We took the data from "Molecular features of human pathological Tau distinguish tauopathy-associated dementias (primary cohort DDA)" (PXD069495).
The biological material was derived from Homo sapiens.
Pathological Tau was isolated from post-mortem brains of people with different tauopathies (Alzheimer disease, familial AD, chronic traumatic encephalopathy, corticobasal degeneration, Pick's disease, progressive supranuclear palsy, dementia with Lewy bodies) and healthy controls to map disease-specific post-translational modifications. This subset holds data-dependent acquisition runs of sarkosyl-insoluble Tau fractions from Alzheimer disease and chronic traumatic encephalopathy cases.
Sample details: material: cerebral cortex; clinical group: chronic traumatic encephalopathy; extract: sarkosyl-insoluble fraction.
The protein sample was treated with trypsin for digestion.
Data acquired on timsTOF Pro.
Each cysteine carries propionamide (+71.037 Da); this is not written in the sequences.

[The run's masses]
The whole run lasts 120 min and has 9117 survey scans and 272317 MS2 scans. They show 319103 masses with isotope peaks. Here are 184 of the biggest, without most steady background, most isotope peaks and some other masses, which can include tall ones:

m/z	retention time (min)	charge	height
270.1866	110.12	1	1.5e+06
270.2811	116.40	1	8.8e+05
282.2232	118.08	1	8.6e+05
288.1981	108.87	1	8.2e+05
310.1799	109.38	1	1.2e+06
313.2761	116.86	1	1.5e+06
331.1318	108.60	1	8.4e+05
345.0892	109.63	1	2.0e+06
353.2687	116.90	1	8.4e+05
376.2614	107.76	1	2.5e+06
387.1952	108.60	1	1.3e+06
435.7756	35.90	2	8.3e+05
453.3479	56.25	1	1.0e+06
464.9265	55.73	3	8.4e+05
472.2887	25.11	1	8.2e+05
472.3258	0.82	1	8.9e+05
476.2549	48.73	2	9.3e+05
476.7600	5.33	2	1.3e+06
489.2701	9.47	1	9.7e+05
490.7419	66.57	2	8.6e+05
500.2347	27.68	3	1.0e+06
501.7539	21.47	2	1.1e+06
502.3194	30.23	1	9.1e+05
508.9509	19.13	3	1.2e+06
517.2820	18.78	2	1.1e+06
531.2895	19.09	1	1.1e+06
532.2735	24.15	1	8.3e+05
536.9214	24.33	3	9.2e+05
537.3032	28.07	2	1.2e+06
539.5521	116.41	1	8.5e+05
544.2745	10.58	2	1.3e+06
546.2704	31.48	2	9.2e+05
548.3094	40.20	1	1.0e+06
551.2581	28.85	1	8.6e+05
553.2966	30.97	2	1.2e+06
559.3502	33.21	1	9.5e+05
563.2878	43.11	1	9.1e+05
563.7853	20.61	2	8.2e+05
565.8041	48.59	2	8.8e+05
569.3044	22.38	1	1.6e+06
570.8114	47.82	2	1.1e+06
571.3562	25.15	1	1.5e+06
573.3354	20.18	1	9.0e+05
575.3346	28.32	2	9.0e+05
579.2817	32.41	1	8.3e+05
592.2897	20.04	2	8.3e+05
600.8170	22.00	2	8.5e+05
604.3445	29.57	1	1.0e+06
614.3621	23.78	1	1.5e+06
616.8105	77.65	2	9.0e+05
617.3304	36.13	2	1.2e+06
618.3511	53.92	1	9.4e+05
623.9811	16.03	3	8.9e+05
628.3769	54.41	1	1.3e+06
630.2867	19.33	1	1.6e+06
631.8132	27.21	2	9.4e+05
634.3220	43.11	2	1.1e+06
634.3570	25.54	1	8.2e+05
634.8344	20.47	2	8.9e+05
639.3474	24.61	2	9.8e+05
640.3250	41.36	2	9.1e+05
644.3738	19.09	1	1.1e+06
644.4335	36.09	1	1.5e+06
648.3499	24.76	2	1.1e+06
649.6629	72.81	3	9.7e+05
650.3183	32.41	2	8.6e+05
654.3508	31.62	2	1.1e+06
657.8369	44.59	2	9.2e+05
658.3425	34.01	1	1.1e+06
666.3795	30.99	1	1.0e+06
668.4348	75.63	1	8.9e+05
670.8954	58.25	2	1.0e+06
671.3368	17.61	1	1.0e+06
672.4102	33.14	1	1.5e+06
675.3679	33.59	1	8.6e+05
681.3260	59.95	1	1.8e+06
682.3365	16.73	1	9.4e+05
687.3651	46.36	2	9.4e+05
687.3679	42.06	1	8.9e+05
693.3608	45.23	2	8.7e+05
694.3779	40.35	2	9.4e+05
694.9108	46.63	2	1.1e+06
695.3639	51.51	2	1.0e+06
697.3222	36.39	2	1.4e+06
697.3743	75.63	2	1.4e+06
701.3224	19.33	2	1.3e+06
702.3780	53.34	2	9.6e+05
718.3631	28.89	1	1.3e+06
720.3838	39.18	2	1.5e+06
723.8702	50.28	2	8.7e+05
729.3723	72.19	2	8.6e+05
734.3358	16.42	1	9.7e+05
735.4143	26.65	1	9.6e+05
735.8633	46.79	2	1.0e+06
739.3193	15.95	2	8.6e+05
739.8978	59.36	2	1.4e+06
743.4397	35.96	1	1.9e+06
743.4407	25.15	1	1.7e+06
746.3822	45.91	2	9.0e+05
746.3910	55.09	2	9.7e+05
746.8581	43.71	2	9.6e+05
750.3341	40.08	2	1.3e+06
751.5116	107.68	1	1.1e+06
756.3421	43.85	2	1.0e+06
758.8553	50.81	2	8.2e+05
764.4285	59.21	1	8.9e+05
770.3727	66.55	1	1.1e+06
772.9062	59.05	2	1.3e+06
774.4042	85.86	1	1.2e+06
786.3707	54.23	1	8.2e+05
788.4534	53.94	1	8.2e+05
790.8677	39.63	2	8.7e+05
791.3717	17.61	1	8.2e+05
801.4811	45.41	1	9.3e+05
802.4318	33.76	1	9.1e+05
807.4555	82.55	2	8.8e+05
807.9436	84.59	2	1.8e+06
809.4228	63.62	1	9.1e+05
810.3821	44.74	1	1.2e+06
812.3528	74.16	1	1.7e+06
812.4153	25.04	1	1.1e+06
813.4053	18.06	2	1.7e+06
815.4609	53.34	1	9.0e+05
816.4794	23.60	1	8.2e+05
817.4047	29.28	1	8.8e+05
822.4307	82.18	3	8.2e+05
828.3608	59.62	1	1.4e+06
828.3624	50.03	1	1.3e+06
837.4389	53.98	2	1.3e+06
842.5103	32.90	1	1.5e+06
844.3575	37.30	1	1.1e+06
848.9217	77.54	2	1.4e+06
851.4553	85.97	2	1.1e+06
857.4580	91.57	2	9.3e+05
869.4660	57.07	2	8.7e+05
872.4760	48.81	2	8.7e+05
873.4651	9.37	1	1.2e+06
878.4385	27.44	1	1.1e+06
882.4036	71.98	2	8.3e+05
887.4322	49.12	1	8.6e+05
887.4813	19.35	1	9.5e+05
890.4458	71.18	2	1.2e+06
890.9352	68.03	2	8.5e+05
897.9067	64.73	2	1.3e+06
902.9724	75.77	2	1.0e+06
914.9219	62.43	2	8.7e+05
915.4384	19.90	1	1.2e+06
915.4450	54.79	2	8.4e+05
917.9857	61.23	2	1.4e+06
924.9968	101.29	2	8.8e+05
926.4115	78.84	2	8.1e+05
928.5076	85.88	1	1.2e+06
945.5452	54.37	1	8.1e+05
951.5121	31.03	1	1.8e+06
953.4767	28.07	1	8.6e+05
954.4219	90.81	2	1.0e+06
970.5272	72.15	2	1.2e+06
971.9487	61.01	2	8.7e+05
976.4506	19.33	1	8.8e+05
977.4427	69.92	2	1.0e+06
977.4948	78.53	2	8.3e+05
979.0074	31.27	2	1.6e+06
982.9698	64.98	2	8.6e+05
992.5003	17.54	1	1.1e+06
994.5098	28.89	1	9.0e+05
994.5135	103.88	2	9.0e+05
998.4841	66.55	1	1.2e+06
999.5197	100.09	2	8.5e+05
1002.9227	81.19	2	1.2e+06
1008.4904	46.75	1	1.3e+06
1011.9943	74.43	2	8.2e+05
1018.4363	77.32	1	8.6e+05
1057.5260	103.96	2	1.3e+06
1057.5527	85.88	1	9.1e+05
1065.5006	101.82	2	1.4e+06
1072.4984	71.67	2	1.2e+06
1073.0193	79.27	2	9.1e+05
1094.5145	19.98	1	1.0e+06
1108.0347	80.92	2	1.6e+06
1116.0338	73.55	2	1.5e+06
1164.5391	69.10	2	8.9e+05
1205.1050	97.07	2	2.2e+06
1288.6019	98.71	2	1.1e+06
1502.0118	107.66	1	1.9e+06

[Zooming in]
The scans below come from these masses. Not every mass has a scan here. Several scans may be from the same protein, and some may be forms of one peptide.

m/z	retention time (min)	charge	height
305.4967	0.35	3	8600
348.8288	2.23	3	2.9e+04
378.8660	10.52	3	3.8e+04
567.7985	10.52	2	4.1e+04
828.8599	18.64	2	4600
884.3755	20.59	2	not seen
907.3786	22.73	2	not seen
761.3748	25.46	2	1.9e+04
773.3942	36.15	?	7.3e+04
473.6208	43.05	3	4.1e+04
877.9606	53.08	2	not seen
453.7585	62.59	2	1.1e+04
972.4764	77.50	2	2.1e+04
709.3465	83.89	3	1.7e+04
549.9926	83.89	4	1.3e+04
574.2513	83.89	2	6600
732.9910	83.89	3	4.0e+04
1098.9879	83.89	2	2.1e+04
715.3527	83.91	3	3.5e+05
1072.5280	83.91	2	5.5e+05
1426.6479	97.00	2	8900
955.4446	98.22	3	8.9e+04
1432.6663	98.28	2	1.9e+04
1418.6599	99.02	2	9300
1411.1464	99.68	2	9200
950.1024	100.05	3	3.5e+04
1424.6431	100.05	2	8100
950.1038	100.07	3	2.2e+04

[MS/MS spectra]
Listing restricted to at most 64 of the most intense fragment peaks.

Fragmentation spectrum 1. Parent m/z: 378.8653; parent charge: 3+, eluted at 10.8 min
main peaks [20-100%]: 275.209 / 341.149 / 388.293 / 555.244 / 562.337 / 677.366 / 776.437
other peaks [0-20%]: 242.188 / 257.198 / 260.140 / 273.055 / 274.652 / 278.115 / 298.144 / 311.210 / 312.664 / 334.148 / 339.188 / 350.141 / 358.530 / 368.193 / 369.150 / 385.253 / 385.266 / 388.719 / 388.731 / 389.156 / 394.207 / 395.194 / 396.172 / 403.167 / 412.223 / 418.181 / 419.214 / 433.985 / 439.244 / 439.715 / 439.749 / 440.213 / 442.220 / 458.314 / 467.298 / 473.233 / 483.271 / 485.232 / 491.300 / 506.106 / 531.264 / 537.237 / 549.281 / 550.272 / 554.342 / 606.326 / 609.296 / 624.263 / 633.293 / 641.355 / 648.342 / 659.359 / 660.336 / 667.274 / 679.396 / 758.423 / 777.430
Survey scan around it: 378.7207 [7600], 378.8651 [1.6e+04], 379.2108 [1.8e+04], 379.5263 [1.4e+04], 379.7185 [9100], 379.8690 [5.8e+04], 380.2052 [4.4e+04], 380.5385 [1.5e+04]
Fragment ions:
275.21,y2 +KK
388.29,y3 +L
562.34,y4 +C
677.37,y5 +D
339.19,y5^2
776.44,y6 +V
388.72,y6^2
439.24,y7^2 +T
257.20,y2-H2O
659.36,y5-H2O
660.34,y5-NH3
758.42,y6-H2O
341.15,b3-H2O
440.21,b4-H2O
555.24,b5-H2O
242.19,internal LK
403.17,internal DCL
531.26,internal DCLK
Potential peptides: {"QETVDCLKK": "99%"}
Source protein: Calcium/calmodulin-dependent protein kinase type II subunit alpha (CAMK2A, Q9UQM7) (or a close relative)

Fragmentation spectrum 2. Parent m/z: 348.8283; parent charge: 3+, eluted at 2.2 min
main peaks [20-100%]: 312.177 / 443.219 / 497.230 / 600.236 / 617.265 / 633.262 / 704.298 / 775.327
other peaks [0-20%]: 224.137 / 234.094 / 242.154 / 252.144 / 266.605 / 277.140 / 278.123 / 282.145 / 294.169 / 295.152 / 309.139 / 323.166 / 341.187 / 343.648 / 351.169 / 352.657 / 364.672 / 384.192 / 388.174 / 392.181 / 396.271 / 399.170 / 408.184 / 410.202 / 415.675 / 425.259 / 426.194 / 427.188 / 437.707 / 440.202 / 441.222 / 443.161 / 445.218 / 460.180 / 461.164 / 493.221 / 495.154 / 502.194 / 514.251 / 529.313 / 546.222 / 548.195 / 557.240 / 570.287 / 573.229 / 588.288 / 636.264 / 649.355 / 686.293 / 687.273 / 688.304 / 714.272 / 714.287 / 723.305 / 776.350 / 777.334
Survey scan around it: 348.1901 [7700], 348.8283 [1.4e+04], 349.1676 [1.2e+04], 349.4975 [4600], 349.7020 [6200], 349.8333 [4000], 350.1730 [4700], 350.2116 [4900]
Fragment ions:
312.18,y2 +HR
443.22,y3 +M
617.27,y4 +C
309.14,y4^2
704.30,y5 +S
352.66,y5^2
775.33,y6 +A
388.17,y6^2
437.71,y7^2 +V
341.19,b4
294.17,y2-H2O
295.15,y2-NH3
426.19,y3-NH3
600.24,y4-NH3
686.29,y5-H2O
687.27,y5-NH3
343.65,y5-H2O^2
323.17,b4-H2O
410.20,b5-H2O
242.15,a3
Potential peptides: {"ST[Dehydrated]VASCMHR": "50%", "S[Dehydrated]TVASCMHR": "35%"}
The peaks do not settle the modification site.
Source protein: Calcium/calmodulin-dependent protein kinase type II subunit alpha (CAMK2A, Q9UQM7)

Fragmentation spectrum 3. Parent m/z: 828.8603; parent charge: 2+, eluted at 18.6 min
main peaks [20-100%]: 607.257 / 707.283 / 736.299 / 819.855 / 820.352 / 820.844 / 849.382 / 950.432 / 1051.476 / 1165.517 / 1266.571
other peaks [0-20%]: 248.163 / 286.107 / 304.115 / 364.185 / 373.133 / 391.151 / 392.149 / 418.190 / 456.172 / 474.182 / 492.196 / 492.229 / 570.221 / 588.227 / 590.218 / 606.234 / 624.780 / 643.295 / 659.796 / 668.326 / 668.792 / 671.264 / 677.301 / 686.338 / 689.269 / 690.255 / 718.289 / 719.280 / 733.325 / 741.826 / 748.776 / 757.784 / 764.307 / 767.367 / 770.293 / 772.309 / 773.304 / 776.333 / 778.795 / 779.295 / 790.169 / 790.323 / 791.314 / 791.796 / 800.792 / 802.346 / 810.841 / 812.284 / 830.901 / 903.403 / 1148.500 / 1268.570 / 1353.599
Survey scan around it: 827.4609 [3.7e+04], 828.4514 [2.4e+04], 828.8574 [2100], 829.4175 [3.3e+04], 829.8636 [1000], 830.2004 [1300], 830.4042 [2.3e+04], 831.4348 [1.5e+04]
Fragment ions:
248.16,y2 +TK
492.23,y4 +ED
607.26,y5 +D
736.30,y6 +E
849.38,y7 +I
950.43,y8 +T
1051.48,y9 +T
1165.52,y10 +N
1266.57,y11 +T
1353.60,y12 +S
677.30,y12^2
741.83,y13^2 +E
304.12,b3 +SSE
391.15,b4 +S
492.20,b5 +T
606.23,b6 +N
707.28,b7 +T
718.29,y6-H2O
719.28,y6-NH3
1148.50,y10-NH3
624.78,y11-H2O^2
668.79,y12-NH3^2
776.33,y14-H2O^2
286.11,b3-H2O
373.13,b4-H2O
474.18,b5-H2O
588.23,b6-H2O
689.27,b7-H2O
690.26,b7-NH3
790.32,b8-H2O
791.31,b8-NH3
903.40,b9-H2O
819.86,p-H2O^2
820.35,p-NH3^2
418.19,internal TNTT
Potential peptides: {"SSESTNTTIEDEDTK": "99%"}
Source protein: Calcium/calmodulin-dependent protein kinase type II subunit alpha (CAMK2A, Q9UQM7)

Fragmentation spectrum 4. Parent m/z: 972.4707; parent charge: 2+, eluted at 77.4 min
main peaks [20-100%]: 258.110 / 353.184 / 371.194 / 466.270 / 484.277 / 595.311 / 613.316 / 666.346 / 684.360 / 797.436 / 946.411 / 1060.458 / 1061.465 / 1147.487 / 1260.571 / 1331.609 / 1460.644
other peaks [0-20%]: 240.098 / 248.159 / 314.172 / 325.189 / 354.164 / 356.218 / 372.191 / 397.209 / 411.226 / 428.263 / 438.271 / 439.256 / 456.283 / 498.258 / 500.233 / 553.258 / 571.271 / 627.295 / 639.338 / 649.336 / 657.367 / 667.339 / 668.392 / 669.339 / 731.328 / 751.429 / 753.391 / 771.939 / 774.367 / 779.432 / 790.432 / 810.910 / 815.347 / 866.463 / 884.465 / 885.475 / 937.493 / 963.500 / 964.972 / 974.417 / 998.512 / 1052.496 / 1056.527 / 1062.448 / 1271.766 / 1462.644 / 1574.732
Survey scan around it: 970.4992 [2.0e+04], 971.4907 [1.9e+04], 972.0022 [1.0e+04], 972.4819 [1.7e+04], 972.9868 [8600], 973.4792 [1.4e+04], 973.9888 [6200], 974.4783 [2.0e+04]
Fragment ions:
248.16,y2 +TK
411.23,y3 +Y
498.26,y4 +S
627.30,y5 +E
774.37,y6 +F
946.41,y8 +GD
1060.46,y9 +N
1147.49,y10 +S
1260.57,y11 +I
1331.61,y12 +A
1460.64,y13 +E
258.11,b2 +EQ
371.19,b3 +L
484.28,b4 +I
613.32,b5 +E
684.36,b6 +A
797.44,b7 +I
884.47,b8 +S
998.51,b9 +N
240.10,b2-H2O
353.18,b3-H2O
354.16,b3-NH3
466.27,b4-H2O
595.31,b5-H2O
666.35,b6-H2O
667.34,b6-NH3
779.43,b7-H2O
866.46,b8-H2O
456.28,a4
314.17,internal IEA
356.22,internal LIE
1061.47,y9 M+1
Potential peptides: {"EQLIEAISNGDFESYTK": "99%"}
Source protein: Calcium/calmodulin-dependent protein kinase type II subunit alpha (CAMK2A, Q9UQM7)

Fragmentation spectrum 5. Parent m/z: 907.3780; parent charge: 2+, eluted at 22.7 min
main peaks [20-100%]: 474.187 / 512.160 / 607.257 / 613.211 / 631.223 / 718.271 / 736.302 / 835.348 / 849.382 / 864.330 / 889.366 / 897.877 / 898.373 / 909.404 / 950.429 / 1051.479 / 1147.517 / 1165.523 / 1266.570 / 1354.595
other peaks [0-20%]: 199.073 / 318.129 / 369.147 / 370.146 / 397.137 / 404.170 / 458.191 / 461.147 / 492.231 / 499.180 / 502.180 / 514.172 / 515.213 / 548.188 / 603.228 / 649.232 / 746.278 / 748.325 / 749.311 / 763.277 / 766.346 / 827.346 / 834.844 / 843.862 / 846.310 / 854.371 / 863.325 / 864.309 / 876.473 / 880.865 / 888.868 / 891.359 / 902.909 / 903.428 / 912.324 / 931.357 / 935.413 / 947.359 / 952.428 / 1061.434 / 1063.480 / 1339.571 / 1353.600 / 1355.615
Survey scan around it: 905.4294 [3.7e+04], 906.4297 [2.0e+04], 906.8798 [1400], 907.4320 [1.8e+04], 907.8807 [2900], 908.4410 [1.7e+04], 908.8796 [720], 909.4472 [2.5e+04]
Compared with scan 3, this peptide measures about 157.04 Da heavier. Recurring here: scan 3's y5, y6, y7, y8, y9, y10, y11 and y12. Shifted by that mass: that scan's b3 to 461.15 (b4 here), b4 to 548.19 (b5 here), b5 to 649.23 (b6 here), b6 to 763.28 (b7 here), b7 to 864.33 (b8 here).
Fragment ions:
492.23,y4
607.26,y5 +D
736.30,y6 +E
849.38,y7 +I
950.43,y8 +T
1051.48,y9 +T
1165.52,y10 +N
1266.57,y11 +T
1353.60,y12 +S
461.15,b4
548.19,b5 +S
649.23,b6 +T
763.28,b7 +N
864.33,b8 +T
1147.52,y10-H2O
199.07,b2-H2O
631.22,b6-H2O
846.31,b8-H2O
947.36,b9-H2O
1061.43,b10-NH3
898.37,p-H2O^2
318.13,internal EST
1354.60,y12 M+1
Potential peptides: {"ESS[Formyl]ESTNTTIEDEDTK": "50%", "[Formyl]-ESSESTNTTIEDEDTK": "25%", "ES[Formyl]SESTNTTIEDEDTK": "5%"}
The peaks do not settle the modification site.
Source protein: Calcium/calmodulin-dependent protein kinase type II subunit alpha (CAMK2A, Q9UQM7)

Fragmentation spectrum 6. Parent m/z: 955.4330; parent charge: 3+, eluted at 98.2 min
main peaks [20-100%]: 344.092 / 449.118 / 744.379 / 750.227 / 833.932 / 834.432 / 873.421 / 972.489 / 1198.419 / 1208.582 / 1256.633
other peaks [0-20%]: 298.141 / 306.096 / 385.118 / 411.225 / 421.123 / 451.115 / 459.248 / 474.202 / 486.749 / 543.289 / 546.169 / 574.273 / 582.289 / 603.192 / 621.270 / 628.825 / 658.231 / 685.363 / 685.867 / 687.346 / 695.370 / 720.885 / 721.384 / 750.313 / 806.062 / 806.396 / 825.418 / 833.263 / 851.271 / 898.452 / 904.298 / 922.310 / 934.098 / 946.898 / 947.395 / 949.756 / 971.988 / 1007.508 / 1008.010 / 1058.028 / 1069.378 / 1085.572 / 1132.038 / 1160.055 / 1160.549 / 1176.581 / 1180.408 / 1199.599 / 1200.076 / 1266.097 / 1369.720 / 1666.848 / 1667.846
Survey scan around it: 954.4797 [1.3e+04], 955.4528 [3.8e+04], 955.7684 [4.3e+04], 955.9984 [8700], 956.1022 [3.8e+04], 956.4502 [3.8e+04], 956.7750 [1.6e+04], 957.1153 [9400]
Fragment ions:
459.25,y3 +FHR
574.27,y4 +D
744.38,y6 +GL
873.42,y7 +E
972.49,y8 +V
486.75,y8^2
1085.57,y9 +L
543.29,y9^2
1256.63,y11 +GN
628.83,y11^2
1369.72,y12 +L
685.36,y12^2
720.89,y13^2 +A
1666.85,y15 +PE
833.93,y15^2
898.45,y16^2 +E
971.99,y17^2 +F
1007.51,y18^2 +A
1058.03,y19^2 +T
1160.06,y21^2 +GM[Oxidation]
1208.58,y22^2 +P
806.06,y22^3
1266.10,y23^2 +D
449.12,b3 +[Formyl]-MCD
546.17,b4 +P
603.19,b5 +G
750.23,b6 +M[Oxidation]
851.27,b7 +T
922.31,b8 +A
1069.38,b9 +F
1198.42,b10 +E
825.42,y15-NH3^2
1176.58,y22-CH4SO^2
1200.08,y22-NH3^2
833.26,b7-H2O
904.30,b8-H2O
1180.41,b10-H2O
306.10,a2
421.12,a3
934.10,p-CH4SO^3
949.76,p-NH3^3
298.14,internal PEA
411.23,internal PEAL
474.20,internal PGM[Oxidation]TA
582.29,internal PEALGN
621.27,internal PGM[Oxidation]TAF
685.87,y12^2 M+1
721.38,y13^2 M+1
806.40,y22^3 M+1
834.43,y15^2 M+1
1008.01,y18^2 M+1
1160.55,y21^2 M+1
1667.85,y15 M+1
Potential peptides: {"[Formyl]-MCDPGM[Oxidation]TAFEPEALGNLVEGLDFHR": "85%"}
Source protein: Calcium/calmodulin-dependent protein kinase type II subunit alpha (CAMK2A, Q9UQM7)

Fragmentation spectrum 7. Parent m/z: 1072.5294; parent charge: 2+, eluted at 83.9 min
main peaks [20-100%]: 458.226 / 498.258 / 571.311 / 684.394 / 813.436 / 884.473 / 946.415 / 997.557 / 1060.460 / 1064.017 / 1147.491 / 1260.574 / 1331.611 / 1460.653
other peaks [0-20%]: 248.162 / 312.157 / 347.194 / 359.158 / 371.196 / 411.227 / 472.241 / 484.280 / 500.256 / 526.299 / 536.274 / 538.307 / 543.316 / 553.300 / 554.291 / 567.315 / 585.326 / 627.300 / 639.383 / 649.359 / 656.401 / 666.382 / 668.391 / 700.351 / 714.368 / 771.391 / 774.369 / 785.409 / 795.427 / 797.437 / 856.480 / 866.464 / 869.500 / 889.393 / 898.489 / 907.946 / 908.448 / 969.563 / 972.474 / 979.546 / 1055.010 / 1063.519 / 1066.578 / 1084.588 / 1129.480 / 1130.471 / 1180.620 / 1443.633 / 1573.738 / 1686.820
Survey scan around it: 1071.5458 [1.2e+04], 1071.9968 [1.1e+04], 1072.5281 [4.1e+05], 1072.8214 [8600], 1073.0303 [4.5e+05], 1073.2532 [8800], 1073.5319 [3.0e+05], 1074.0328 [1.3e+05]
Compared with scan 4, the neutral mass is about 200.12 Da heavier. Recurring here: scan 4's y5, y6, y8, y9, y10, y11, y12 and y13. Shifted by that mass: scan 4's b2 to 458.23 (b4 here), b3 to 571.31 (b5 here), b4 to 684.39 (b6 here), b5 to 813.44 (b7 here), b6 to 884.47 (b8 here).
Fragment ions:
248.16,y2 +TK
411.23,y3 +Y
498.26,y4 +S
627.30,y5 +E
774.37,y6 +F
889.39,y7 +D
946.42,y8 +G
1060.46,y9 +N
1147.49,y10 +S
1260.57,y11 +I
1331.61,y12 +A
1460.65,y13 +E
1573.74,y14 +I
1686.82,y15 +L
907.95,y16^2 +Q
972.47,y17^2 +E
458.23,b4
571.31,b5 +L
684.39,b6 +I
813.44,b7 +E
884.47,b8 +A
997.56,b9 +I
1084.59,b10 +S
1129.48,y10-H2O
1130.47,y10-NH3
1443.63,y13-NH3
312.16,b3-H2O
553.30,b5-H2O
666.38,b6-H2O
795.43,b7-H2O
866.46,b8-H2O
979.55,b9-H2O
1066.58,b10-H2O
1180.62,b11-H2O
543.32,a5
656.40,a6
856.48,a8
969.56,a9
1063.52,p-H2O^2
1064.02,p-NH3^2
359.16,internal TEQ
371.20,internal EQL
472.24,internal TEQL
484.28,internal EQLI
908.45,y16^2 M+1
Potential peptides: {"VTEQLIEAISNGDFESYTK": "99%"}
Source protein: Calcium/calmodulin-dependent protein kinase type II subunit alpha (CAMK2A, Q9UQM7)

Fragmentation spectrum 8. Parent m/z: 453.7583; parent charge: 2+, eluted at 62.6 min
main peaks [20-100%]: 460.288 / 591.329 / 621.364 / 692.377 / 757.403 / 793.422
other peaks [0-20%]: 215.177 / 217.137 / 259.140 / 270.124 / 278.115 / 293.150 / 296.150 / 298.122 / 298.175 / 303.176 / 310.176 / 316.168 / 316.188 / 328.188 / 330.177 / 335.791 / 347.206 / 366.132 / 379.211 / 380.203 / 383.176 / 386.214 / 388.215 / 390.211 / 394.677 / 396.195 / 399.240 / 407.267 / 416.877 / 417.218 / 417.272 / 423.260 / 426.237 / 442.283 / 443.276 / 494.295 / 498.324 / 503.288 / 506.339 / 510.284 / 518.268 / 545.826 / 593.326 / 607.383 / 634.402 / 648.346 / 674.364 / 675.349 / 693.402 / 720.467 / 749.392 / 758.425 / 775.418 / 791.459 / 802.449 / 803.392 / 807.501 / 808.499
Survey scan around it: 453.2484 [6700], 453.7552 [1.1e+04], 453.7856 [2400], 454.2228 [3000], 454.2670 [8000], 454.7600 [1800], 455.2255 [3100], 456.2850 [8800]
Fragment ions:
347.21,y3 +ATR
460.29,y4 +L
591.33,y5 +M
692.38,y6 +T
793.42,y7 +T
316.19,b3 +LTT
259.14,y2-NH3
330.18,y3-NH3
674.36,y6-H2O
675.35,y6-NH3
775.42,y7-H2O
388.22,y7-H2O^2
298.18,b3-H2O
316.17,internal MLA
417.22,internal TMLA
Potential peptides: {"LTTMLATR": "99%"}
Source protein: Calcium/calmodulin-dependent protein kinase type II subunit alpha (CAMK2A, Q9UQM7) (or a close relative)

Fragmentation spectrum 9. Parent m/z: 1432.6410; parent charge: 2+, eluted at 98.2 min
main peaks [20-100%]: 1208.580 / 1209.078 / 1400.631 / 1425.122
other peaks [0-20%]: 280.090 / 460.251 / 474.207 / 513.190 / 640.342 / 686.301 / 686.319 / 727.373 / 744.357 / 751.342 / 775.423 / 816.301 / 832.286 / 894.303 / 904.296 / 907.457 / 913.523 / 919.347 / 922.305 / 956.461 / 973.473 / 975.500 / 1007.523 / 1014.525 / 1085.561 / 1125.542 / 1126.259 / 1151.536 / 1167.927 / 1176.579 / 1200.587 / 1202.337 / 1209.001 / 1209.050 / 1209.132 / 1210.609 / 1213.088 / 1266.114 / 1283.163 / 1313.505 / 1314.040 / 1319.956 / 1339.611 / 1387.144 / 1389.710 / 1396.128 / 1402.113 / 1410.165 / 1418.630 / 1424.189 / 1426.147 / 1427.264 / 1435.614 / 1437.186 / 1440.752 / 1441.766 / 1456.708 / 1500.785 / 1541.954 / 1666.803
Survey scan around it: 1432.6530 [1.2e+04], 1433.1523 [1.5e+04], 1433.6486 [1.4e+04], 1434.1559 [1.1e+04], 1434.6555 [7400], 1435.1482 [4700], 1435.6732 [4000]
Fragment ions:
1085.56,y9
1440.75,y13
1007.52,y18^2
1208.58,y22^2
1266.11,y23^2 +D
922.31,b8
904.30,b8-H2O
1441.77,y13 M+1
Potential peptides: {"[Formyl]-MCDP[Oxidation]GMTAFEPEALGNLVEGLDFHR": "25%", "[Formyl]-MCDPGM[Oxidation]TAFEPEALGNLVEGLDFHR": "15%"}
The peaks do not settle the modification site.
Source protein: Calcium/calmodulin-dependent protein kinase type II subunit alpha (CAMK2A, Q9UQM7), if the peptide is right

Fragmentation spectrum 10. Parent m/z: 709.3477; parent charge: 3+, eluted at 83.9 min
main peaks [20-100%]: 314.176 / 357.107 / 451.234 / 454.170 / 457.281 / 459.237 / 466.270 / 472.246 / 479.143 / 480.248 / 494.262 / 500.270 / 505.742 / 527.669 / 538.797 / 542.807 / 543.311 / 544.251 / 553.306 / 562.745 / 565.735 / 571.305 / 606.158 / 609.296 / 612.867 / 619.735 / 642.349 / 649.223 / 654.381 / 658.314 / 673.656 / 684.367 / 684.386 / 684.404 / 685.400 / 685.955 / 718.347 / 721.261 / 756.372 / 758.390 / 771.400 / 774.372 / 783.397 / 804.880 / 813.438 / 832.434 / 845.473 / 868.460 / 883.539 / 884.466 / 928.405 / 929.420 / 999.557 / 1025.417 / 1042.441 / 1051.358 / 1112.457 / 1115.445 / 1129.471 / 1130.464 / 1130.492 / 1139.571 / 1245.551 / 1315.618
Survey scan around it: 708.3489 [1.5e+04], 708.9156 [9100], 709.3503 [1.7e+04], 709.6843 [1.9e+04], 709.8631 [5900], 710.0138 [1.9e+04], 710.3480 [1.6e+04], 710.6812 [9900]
Fragment ions:
480.25,y4
609.30,y5 +E
928.41,y8 +GDF
1042.44,y9 +N
1129.47,y10 +S
571.31,b5
684.39,b6 +I
813.44,b7 +E
884.47,b8 +A
1025.42,y9-NH3
1112.46,y10-NH3
553.31,b5-H2O
543.31,a5
Potential peptides: {"VTEQLIEAISNGDFESYT[Dehydrated]K": "45%", "VTEQLIEAISNGDFES[Dehydrated]YTK": "30%", "VTEQLIEAISNGD[Dehydrated]FESYTK": "10%"}
The peaks do not settle the modification site.
Source protein: Calcium/calmodulin-dependent protein kinase type II subunit alpha (CAMK2A, Q9UQM7)

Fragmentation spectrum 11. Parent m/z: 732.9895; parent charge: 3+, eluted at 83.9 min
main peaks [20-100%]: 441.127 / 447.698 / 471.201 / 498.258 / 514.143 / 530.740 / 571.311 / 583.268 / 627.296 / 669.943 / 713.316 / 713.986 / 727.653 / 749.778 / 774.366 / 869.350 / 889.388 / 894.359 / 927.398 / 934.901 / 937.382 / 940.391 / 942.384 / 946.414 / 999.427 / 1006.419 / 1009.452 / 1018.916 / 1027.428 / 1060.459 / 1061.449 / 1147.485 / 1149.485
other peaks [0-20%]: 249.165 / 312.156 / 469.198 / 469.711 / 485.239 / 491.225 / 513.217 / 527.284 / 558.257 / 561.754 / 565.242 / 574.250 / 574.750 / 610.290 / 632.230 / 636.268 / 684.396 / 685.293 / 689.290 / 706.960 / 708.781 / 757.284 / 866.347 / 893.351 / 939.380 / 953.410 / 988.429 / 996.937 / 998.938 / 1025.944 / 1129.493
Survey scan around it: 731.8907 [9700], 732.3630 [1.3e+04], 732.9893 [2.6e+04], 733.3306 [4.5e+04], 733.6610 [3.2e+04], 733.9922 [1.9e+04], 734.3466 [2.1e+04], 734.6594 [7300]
Relative to scan 7, the neutral mass is about 52.90 Da heavier. Recurring here: scan 7's b6, y4, y5, y6, y7, y8, y9 and y10. Moved by the same mass, divided by the ion's charge: scan 7's b7 to 866.35, b8 to 937.38, y17^2 to 998.94.
Fragment ions:
498.26,y4
627.30,y5 +E
774.37,y6 +F
889.39,y7 +D
946.41,y8 +G
1060.46,y9 +N
530.74,y9^2
1147.49,y10 +S
574.25,y10^2
757.28,y13^2 +E[Cation:Fe]AI
998.94,y17^2
571.31,b5
684.40,b6 +I
866.35,b7 +E[Cation:Fe]
937.38,b8 +A
1129.49,y10-H2O
565.24,y10-H2O^2
312.16,b3-H2O
574.75,y10^2 M+1
Potential peptides: {"VTEQLIEAISNGDFESYTK and an iron(III) ion in place of three protons (+52.911 Da), position not fixed by the fragments": "90%"}
Source protein: Calcium/calmodulin-dependent protein kinase type II subunit alpha (CAMK2A, Q9UQM7)

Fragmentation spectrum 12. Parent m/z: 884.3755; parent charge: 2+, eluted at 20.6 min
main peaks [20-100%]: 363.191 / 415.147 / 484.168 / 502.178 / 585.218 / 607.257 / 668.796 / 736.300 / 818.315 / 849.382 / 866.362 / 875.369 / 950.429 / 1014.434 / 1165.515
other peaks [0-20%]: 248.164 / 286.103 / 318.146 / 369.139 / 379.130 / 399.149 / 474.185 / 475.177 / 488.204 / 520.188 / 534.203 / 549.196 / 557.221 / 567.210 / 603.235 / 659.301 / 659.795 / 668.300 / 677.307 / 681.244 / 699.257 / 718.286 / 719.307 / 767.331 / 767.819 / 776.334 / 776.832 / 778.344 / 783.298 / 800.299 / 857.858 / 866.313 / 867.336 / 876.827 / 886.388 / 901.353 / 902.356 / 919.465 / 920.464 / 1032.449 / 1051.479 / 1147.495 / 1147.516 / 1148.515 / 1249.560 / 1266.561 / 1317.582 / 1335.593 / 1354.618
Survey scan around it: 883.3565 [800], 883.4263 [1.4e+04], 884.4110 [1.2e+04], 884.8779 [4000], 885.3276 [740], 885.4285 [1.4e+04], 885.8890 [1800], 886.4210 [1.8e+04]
Fragment ions: nothing assigned
Potential peptides: unknown

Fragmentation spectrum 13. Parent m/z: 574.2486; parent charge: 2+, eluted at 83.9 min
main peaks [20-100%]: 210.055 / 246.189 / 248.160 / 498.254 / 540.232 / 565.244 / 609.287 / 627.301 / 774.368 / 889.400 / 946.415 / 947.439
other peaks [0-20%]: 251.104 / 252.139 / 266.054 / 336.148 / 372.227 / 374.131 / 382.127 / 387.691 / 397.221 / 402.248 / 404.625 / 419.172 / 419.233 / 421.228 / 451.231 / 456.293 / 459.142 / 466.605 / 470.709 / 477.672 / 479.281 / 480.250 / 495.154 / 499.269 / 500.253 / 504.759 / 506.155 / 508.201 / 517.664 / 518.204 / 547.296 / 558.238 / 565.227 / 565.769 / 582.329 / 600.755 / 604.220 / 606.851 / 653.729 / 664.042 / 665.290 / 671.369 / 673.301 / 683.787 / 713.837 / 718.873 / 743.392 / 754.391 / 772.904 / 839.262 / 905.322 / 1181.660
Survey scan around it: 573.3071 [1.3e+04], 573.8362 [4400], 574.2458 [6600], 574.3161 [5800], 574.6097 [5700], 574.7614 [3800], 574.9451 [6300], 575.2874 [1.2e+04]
Compared with scan 4, this peptide measures about 796.44 Da lighter. Recurring here: scan 4's y2, y4, y5, y6 and y8.
Fragment ions:
248.16,y2 +TK
498.25,y4 +SY
627.30,y5 +E
774.37,y6 +F
387.69,y6^2
889.40,y7 +D
946.42,y8 +G
374.13,b4
480.25,y4-H2O
609.29,y5-H2O
565.24,p-H2O^2
Potential peptides: {"SNGDFESYTK": "99%"}
Source protein: Calcium/calmodulin-dependent protein kinase type II subunit alpha (CAMK2A, Q9UQM7)

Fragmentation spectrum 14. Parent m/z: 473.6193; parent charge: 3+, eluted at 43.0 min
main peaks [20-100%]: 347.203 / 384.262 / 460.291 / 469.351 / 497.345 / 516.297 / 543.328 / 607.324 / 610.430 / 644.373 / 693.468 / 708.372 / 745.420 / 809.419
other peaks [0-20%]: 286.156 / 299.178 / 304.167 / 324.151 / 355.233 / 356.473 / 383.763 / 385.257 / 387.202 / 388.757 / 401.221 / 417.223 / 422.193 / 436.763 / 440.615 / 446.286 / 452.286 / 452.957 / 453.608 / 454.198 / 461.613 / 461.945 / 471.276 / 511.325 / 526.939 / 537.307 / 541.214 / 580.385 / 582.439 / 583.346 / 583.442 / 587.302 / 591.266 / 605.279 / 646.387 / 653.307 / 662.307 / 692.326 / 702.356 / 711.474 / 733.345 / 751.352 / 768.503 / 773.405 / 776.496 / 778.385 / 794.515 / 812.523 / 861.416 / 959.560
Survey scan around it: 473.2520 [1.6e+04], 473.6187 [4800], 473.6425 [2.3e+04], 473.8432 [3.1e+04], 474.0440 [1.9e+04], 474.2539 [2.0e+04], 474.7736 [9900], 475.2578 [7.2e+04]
Fragment ions:
347.20,y3 +ATR
460.29,y4 +L
607.32,y5 +M[Oxidation]
304.17,y5^2
708.37,y6 +T
809.42,y7 +T
384.26,b4
497.35,b5 +I
610.43,b6 +L
711.47,b7 +T
812.52,b8 +T
959.56,b9 +M[Oxidation]
543.33,y5-CH4SO
745.42,y7-CH4SO
644.37,y12-H2O^2
693.47,b7-H2O
794.52,b8-H2O
471.28,b9-H2O^2
469.35,a5
452.29,p-CH4SO^3
355.23,internal GAIL
Potential peptides: {"LK[Methyl]GAILTTM[Oxidation]LATR": "85%"}
Source protein: Calcium/calmodulin-dependent protein kinase type II subunit alpha (CAMK2A, Q9UQM7) (or a close relative)

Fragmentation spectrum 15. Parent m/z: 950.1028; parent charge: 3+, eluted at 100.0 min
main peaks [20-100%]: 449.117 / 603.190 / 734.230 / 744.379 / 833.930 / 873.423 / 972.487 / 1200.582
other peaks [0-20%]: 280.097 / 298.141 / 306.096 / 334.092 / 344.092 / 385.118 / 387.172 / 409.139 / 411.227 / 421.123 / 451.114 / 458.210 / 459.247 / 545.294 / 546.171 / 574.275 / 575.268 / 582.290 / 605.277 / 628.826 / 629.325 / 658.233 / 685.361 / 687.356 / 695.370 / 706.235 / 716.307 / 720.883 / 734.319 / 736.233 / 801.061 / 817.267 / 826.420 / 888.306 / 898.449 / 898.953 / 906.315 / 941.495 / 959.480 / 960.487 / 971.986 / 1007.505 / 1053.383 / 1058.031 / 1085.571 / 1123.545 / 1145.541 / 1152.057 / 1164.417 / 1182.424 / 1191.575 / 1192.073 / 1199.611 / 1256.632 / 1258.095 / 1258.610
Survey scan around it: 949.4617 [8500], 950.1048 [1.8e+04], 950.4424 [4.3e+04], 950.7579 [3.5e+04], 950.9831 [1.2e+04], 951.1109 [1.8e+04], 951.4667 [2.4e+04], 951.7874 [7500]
Against scan 6, the neutral mass is about 15.99 Da lighter. Shared peaks include that scan's y11^2, y12^2, y13^2, y15^2, y16^2, y17^2, y18^2 and y19^2. Moved by the same mass, divided by the ion's charge: scan 6's b6 to 734.23, b8 to 906.32, b9 to 1053.38, b10 to 1182.42, y21^2 to 1152.06.
Fragment ions:
459.25,y3 +FHR
574.28,y4 +D
687.36,y5 +L
744.38,y6 +G
873.42,y7 +E
972.49,y8 +V
1085.57,y9 +L
1199.61,y10 +N
1256.63,y11 +G
628.83,y11^2
685.36,y12^2 +L
720.88,y13^2 +A
833.93,y15^2 +PE
898.45,y16^2 +E
971.99,y17^2 +F
1007.51,y18^2 +A
1058.03,y19^2 +T
1123.55,y20^2 +M
1152.06,y21^2 +G
1200.58,y22^2 +P
1258.10,y23^2 +D
334.09,b2 +[Formyl]-MC
449.12,b3 +D
546.17,b4 +P
603.19,b5 +G
734.23,b6 +M
906.32,b8 +TA
1053.38,b9 +F
1182.42,b10 +E
1191.58,y22-H2O^2
1192.07,y22-NH3^2
817.27,b7-H2O
888.31,b8-H2O
1164.42,b10-H2O
306.10,a2
421.12,a3
706.24,a6
298.14,internal PEA
387.17,internal PGMT
582.29,internal PEALGN
605.28,internal PGMTAF
629.33,y11^2 M+1
898.95,y16^2 M+1
Potential peptides: {"[Formyl]-MCDPGMTAFEPEALGNLVEGLDFHR": "90%"}
Source protein: Calcium/calmodulin-dependent protein kinase type II subunit alpha (CAMK2A, Q9UQM7)

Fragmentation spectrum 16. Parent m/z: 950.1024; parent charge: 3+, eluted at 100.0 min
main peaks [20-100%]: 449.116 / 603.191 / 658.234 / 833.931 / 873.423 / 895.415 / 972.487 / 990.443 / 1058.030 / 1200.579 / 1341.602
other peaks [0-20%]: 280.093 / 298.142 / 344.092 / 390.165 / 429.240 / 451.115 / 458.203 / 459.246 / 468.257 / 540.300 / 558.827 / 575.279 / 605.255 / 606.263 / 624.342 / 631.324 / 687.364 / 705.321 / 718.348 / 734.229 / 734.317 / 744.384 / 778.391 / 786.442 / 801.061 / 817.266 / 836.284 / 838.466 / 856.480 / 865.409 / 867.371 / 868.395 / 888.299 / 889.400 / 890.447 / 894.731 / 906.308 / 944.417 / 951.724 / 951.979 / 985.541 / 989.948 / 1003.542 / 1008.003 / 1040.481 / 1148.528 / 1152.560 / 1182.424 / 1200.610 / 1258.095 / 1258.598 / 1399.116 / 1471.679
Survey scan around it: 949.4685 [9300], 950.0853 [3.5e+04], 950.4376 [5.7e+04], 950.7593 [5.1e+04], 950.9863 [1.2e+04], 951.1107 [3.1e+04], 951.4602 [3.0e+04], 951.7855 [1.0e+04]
Fragment ions:
459.25,y3 +FHR
687.36,y5 +LD
744.38,y6 +G
873.42,y7 +E
972.49,y8 +V
833.93,y15^2
1058.03,y19^2
1200.58,y22^2 +PGM
1258.10,y23^2 +D
449.12,b3 +[Formyl]-MCD
603.19,b5 +PG
734.23,b6 +M
906.31,b8 +TA
1182.42,b10 +FE
817.27,b7-H2O
888.30,b8-H2O
944.42,p-NH3^3
298.14,internal PEA
1258.60,y23^2 M+1
Potential peptides: {"[Formyl]-MCDPGMTAFEPEALGNLVEGLDFHR": "40%"}
Source protein: Calcium/calmodulin-dependent protein kinase type II subunit alpha (CAMK2A, Q9UQM7), if the peptide is right

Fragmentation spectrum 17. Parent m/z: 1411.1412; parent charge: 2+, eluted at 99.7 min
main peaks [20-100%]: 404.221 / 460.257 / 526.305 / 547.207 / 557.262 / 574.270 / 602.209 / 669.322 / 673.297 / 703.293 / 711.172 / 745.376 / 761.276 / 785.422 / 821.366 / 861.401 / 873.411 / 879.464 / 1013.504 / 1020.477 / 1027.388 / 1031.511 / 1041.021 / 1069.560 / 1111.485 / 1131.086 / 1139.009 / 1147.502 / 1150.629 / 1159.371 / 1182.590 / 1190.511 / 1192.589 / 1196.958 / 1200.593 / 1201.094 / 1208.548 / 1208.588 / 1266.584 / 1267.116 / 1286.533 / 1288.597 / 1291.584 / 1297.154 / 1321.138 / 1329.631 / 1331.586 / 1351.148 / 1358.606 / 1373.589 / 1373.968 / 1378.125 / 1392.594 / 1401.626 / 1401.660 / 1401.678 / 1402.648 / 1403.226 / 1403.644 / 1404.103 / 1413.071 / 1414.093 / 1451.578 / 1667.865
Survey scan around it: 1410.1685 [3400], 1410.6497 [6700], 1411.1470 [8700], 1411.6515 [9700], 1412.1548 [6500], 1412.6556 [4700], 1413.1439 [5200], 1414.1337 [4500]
Fragment ions:
574.27,y4
873.41,y7 +EGL
1200.59,y10 +N[Deamidated]LV
1667.87,y15
1201.09,y22^2
1451.58,b13
1182.59,y10-H2O
1402.65,p-NH3^2
Potential peptides: {"MCDPGMTAFEPEALGN[Deamidated]LVEGLDFHR": "30%"}
Source protein: Calcium/calmodulin-dependent protein kinase type II subunit alpha (CAMK2A, Q9UQM7), if the peptide is right

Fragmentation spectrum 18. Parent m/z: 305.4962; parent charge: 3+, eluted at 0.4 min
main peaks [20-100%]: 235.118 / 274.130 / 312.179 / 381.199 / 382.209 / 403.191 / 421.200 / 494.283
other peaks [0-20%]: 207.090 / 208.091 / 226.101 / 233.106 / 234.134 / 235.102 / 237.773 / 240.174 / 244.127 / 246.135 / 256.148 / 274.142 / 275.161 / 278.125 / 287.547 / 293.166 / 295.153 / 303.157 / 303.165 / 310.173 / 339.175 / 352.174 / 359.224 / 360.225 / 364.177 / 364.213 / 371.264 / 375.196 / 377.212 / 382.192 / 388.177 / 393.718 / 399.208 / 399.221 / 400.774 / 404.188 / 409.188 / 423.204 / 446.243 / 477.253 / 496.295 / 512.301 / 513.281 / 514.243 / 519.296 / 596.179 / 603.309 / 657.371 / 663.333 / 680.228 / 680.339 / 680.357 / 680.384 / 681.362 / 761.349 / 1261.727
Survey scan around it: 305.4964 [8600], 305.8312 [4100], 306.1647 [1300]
Fragment ions:
312.18,y2 +HR
381.20,y3 +S[Dehydrated]
494.28,y4 +I
680.36,y5 +W
235.12,b2 +HP
421.20,b3 +W
603.31,b5 +IS[Dehydrated]
295.15,y2-NH3
364.18,y3-NH3
477.25,y4-NH3
663.33,y5-NH3
403.19,b3-H2O
Potential peptides: {"HPWIS[Dehydrated]HR": "90%"}
Source protein: Calcium/calmodulin-dependent protein kinase type II subunit alpha (CAMK2A, Q9UQM7)

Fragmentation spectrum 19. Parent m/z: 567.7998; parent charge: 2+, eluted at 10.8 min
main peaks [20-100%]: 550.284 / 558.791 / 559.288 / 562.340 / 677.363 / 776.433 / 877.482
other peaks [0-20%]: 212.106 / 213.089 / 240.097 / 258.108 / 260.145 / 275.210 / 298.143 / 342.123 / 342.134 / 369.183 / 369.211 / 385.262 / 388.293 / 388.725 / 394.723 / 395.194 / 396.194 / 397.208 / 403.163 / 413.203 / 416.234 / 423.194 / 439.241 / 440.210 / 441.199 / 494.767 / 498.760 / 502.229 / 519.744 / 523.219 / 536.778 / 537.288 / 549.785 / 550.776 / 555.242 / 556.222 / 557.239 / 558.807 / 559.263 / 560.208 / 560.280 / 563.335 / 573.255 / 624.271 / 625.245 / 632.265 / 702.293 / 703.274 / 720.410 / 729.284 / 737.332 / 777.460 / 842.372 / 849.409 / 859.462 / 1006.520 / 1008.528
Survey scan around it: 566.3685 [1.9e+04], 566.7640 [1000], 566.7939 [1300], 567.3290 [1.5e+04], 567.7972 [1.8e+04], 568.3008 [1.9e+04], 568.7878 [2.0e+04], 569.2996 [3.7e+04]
The same neutral mass as scan 1, in a different charge state and at about the same time. Shared peaks include that scan's y2, y3, y4, y5, y6, y6^2 and y7^2.
Fragment ions:
275.21,y2 +KK
388.29,y3 +L
562.34,y4 +C
677.36,y5 +D
776.43,y6 +V
388.73,y6^2
877.48,y7 +T
439.24,y7^2
1006.52,y8 +E
258.11,b2 +QE
573.26,b5 +TVD
859.46,y7-H2O
494.77,y8-H2O^2
240.10,b2-H2O
342.13,b3-NH3
440.21,b4-H2O
441.20,b4-NH3
555.24,b5-H2O
556.22,b5-NH3
729.28,b6-H2O
842.37,b7-H2O
558.79,p-H2O^2
559.29,p-NH3^2
403.16,internal DCL
416.23,internal CLK
Potential peptides: {"QETVDCLKK": "99%"}
Source protein: Calcium/calmodulin-dependent protein kinase type II subunit alpha (CAMK2A, Q9UQM7) (or a close relative)

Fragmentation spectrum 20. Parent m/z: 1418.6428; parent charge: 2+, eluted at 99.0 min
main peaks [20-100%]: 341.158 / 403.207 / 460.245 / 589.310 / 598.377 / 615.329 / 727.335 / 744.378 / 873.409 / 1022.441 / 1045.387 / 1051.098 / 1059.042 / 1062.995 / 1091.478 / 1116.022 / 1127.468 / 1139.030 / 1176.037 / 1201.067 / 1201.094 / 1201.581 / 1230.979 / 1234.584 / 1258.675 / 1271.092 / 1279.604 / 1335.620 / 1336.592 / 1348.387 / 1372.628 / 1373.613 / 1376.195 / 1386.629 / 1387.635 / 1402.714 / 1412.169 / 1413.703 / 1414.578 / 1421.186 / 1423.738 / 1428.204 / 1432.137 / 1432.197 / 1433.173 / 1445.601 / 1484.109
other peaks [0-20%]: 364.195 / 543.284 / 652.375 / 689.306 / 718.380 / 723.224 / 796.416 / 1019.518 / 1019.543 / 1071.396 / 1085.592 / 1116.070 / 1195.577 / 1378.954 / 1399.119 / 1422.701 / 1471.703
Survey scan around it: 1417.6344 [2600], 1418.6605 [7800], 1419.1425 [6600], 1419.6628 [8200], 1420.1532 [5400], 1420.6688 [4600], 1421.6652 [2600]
Fragment ions:
744.38,y6
873.41,y7 +E
1085.59,y9 +LV
1423.74,y13-NH3
1336.59,y24-NH3^2
Potential peptides: {"M[Oxidation]CDPGMTAFEPEALGNLVEGLDFHR": "30%", "MCDPGM[Oxidation]TAFEPEALGNLVEGLDFHR": "25%"}
The peaks do not settle the modification site.
Source protein: Calcium/calmodulin-dependent protein kinase type II subunit alpha (CAMK2A, Q9UQM7), if the peptide is right

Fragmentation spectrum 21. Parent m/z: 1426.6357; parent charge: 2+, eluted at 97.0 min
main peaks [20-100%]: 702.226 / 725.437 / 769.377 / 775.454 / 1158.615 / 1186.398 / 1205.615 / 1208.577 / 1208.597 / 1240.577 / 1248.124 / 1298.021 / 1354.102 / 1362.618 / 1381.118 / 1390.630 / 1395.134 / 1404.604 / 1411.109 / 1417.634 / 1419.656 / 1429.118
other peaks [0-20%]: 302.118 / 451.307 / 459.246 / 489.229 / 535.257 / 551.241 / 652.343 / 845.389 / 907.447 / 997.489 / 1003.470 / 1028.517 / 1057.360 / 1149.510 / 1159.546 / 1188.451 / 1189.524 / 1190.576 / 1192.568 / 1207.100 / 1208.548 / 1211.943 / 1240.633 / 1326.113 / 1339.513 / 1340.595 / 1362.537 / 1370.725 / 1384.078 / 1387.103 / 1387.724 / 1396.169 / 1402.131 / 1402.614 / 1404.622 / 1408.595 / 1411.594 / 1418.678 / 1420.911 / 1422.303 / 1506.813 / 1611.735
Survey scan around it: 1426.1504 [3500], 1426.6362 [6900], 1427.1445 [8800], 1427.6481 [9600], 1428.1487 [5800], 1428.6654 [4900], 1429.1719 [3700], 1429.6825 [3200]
Against scan 6, the neutral mass is about 12.02 Da lighter. Recurring here: that scan's y3 and y22^2. Moved by the same mass: that scan's b9 to 1057.36, b10 to 1186.40.
Fragment ions:
459.25,y3 +FHR
1208.58,y22^2
1057.36,b9
1186.40,b10 +E
1417.63,p-H2O^2
Potential peptides: {"M[Oxidation]CDPGM[Oxidation]TAFEPEALGNLVEGLDFHR": "60%"}
Source protein: Calcium/calmodulin-dependent protein kinase type II subunit alpha (CAMK2A, Q9UQM7), if the peptide is right

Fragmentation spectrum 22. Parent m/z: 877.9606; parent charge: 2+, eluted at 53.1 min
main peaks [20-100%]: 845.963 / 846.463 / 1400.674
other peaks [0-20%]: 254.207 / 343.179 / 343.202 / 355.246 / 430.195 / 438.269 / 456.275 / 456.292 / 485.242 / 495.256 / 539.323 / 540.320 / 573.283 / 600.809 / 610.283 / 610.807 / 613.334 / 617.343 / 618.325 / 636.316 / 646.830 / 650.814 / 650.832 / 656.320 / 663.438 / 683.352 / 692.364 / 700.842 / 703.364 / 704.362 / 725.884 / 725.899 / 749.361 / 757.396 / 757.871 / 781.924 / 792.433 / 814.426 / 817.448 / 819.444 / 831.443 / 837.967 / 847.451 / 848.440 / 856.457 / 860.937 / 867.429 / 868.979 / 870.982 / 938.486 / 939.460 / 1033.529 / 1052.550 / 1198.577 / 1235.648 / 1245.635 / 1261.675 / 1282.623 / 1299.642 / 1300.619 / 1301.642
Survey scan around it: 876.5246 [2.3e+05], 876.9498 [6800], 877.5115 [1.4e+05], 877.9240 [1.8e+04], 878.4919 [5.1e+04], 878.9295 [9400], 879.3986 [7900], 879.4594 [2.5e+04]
Fragment ions:
495.26,y5
610.28,y6 +N[Deamidated]
867.43,y8 +TR
938.49,y9 +A
1198.58,y11 +M[Oxidation]L
1299.64,y12 +T
1400.67,y13 +T
700.84,y13^2
757.40,y14^2 +L
456.28,b5
704.36,b7 +TM[Oxidation]
817.45,b8 +L
749.36,y7-NH3
1033.53,y10-H2O
1282.62,y12-NH3
438.27,b5-H2O
539.32,b6-H2O
845.96,p-CH4SO^2
846.46,p-CH4SO^2 M+1
Potential peptides: {"GAILTTM[Oxidation]LATRN[Deamidated]FSGGK": "95%"}
Source protein: Calcium/calmodulin-dependent protein kinase type II subunit alpha (CAMK2A, Q9UQM7)

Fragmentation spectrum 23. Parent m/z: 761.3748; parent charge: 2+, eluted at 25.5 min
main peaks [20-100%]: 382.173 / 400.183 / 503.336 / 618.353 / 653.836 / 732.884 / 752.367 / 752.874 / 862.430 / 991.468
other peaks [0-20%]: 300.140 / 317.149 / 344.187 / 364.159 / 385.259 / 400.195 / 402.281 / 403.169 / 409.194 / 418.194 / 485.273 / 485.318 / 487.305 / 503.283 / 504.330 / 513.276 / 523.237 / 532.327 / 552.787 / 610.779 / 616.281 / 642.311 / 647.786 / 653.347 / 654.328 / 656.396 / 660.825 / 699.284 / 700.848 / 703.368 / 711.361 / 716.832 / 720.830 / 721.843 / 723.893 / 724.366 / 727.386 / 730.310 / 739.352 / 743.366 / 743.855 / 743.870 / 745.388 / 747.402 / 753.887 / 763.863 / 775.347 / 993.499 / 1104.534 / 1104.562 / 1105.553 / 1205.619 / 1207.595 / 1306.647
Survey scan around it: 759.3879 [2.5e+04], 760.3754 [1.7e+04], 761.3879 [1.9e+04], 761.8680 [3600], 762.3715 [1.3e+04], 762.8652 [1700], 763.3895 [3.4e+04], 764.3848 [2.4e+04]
Fragment ions:
402.28,y3 +KVR
503.34,y4 +T
618.35,y5 +D
747.40,y6 +E
862.43,y7 +D
991.47,y8 +E
1104.56,y9 +I
552.79,y9^2
1205.62,y10 +T
1306.65,y11 +T
653.84,y11^2
317.15,b3 +TNT
418.19,b4 +T
775.35,b7 +IED
385.26,y3-NH3
485.32,y4-H2O
400.18,b4-H2O
513.28,b5-H2O
642.31,b6-H2O
616.28,b11-NH3^2
752.37,p-H2O^2
752.87,p-NH3^2
Potential peptides: {"TNTTIEDEDTKVR": "99%"}
Source protein: Calcium/calmodulin-dependent protein kinase type II subunit alpha (CAMK2A, Q9UQM7)

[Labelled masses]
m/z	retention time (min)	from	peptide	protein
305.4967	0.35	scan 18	HPWIS[Dehydrated]HR	CAMK2A
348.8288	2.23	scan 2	ST[Dehydrated]VASCMHR (site uncertain)	CAMK2A
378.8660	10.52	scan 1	QETVDCLKK	CAMK2A (or a close relative)
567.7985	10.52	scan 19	QETVDCLKK	CAMK2A (or a close relative)
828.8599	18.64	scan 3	SSESTNTTIEDEDTK	CAMK2A
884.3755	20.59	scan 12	unknown	-
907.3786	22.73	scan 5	ESS[Formyl]ESTNTTIEDEDTK (site uncertain)	CAMK2A
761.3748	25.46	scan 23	TNTTIEDEDTKVR	CAMK2A
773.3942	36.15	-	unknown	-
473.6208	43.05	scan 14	LK[Methyl]GAILTTM[Oxidation]LATR	CAMK2A (or a close relative)
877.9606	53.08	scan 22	GAILTTM[Oxidation]LATRN[Deamidated]FSGGK	CAMK2A
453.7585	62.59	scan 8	LTTMLATR	CAMK2A (or a close relative)
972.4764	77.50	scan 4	EQLIEAISNGDFESYTK	CAMK2A
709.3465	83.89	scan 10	VTEQLIEAISNGDFESYT[Dehydrated]K (site uncertain)	CAMK2A
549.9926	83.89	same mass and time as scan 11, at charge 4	VTEQLIEAISNGDFESYTK with an iron(III) ion in place of three protons (+52.911 Da) (unlocalised)	CAMK2A
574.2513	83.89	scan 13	SNGDFESYTK	CAMK2A
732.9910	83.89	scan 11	VTEQLIEAISNGDFESYTK with an iron(III) ion in place of three protons (+52.911 Da) (unlocalised)	CAMK2A
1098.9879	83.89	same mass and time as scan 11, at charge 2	VTEQLIEAISNGDFESYTK + an iron(III) ion in place of three protons (+52.911 Da) (site open)	CAMK2A
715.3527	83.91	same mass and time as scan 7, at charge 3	VTEQLIEAISNGDFESYTK	CAMK2A
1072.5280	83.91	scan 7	VTEQLIEAISNGDFESYTK	CAMK2A
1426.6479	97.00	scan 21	M[Oxidation]CDPGM[Oxidation]TAFEPEALGNLVEGLDFHR (uncertain)	CAMK2A, if the peptide is right
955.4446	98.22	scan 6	[Formyl]-MCDPGM[Oxidation]TAFEPEALGNLVEGLDFHR	CAMK2A
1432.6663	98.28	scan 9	[Formyl]-MCDP[Oxidation]GMTAFEPEALGNLVEGLDFHR (only a guess)	CAMK2A, if the peptide is right
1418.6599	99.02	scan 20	M[Oxidation]CDPGMTAFEPEALGNLVEGLDFHR (only a guess)	CAMK2A, if the peptide is right
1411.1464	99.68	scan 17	MCDPGMTAFEPEALGN[Deamidated]LVEGLDFHR (only a guess)	CAMK2A, if the peptide is right
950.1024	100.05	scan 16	[Formyl]-MCDPGMTAFEPEALGNLVEGLDFHR (only a guess)	CAMK2A, if the peptide is right
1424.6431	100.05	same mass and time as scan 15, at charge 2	[Formyl]-MCDPGMTAFEPEALGNLVEGLDFHR	CAMK2A
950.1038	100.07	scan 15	[Formyl]-MCDPGMTAFEPEALGNLVEGLDFHR	CAMK2A

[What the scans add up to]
- Scans 1, 2, 3, 4, 5, 6, 7, 8, 10, 11, 13, 14, 15, 18, 19, 22 and 23: 13 peptides of Calcium/calmodulin-dependent protein kinase type II subunit alpha (CAMK2A, Q9UQM7). These scans cover residues 268-292, 299-317, 329-346 and 353-396 of its 478 residues. 3 of the peptides could also come from a close relative. Scans 9, 16, 17, 20 and 21 may belong here too.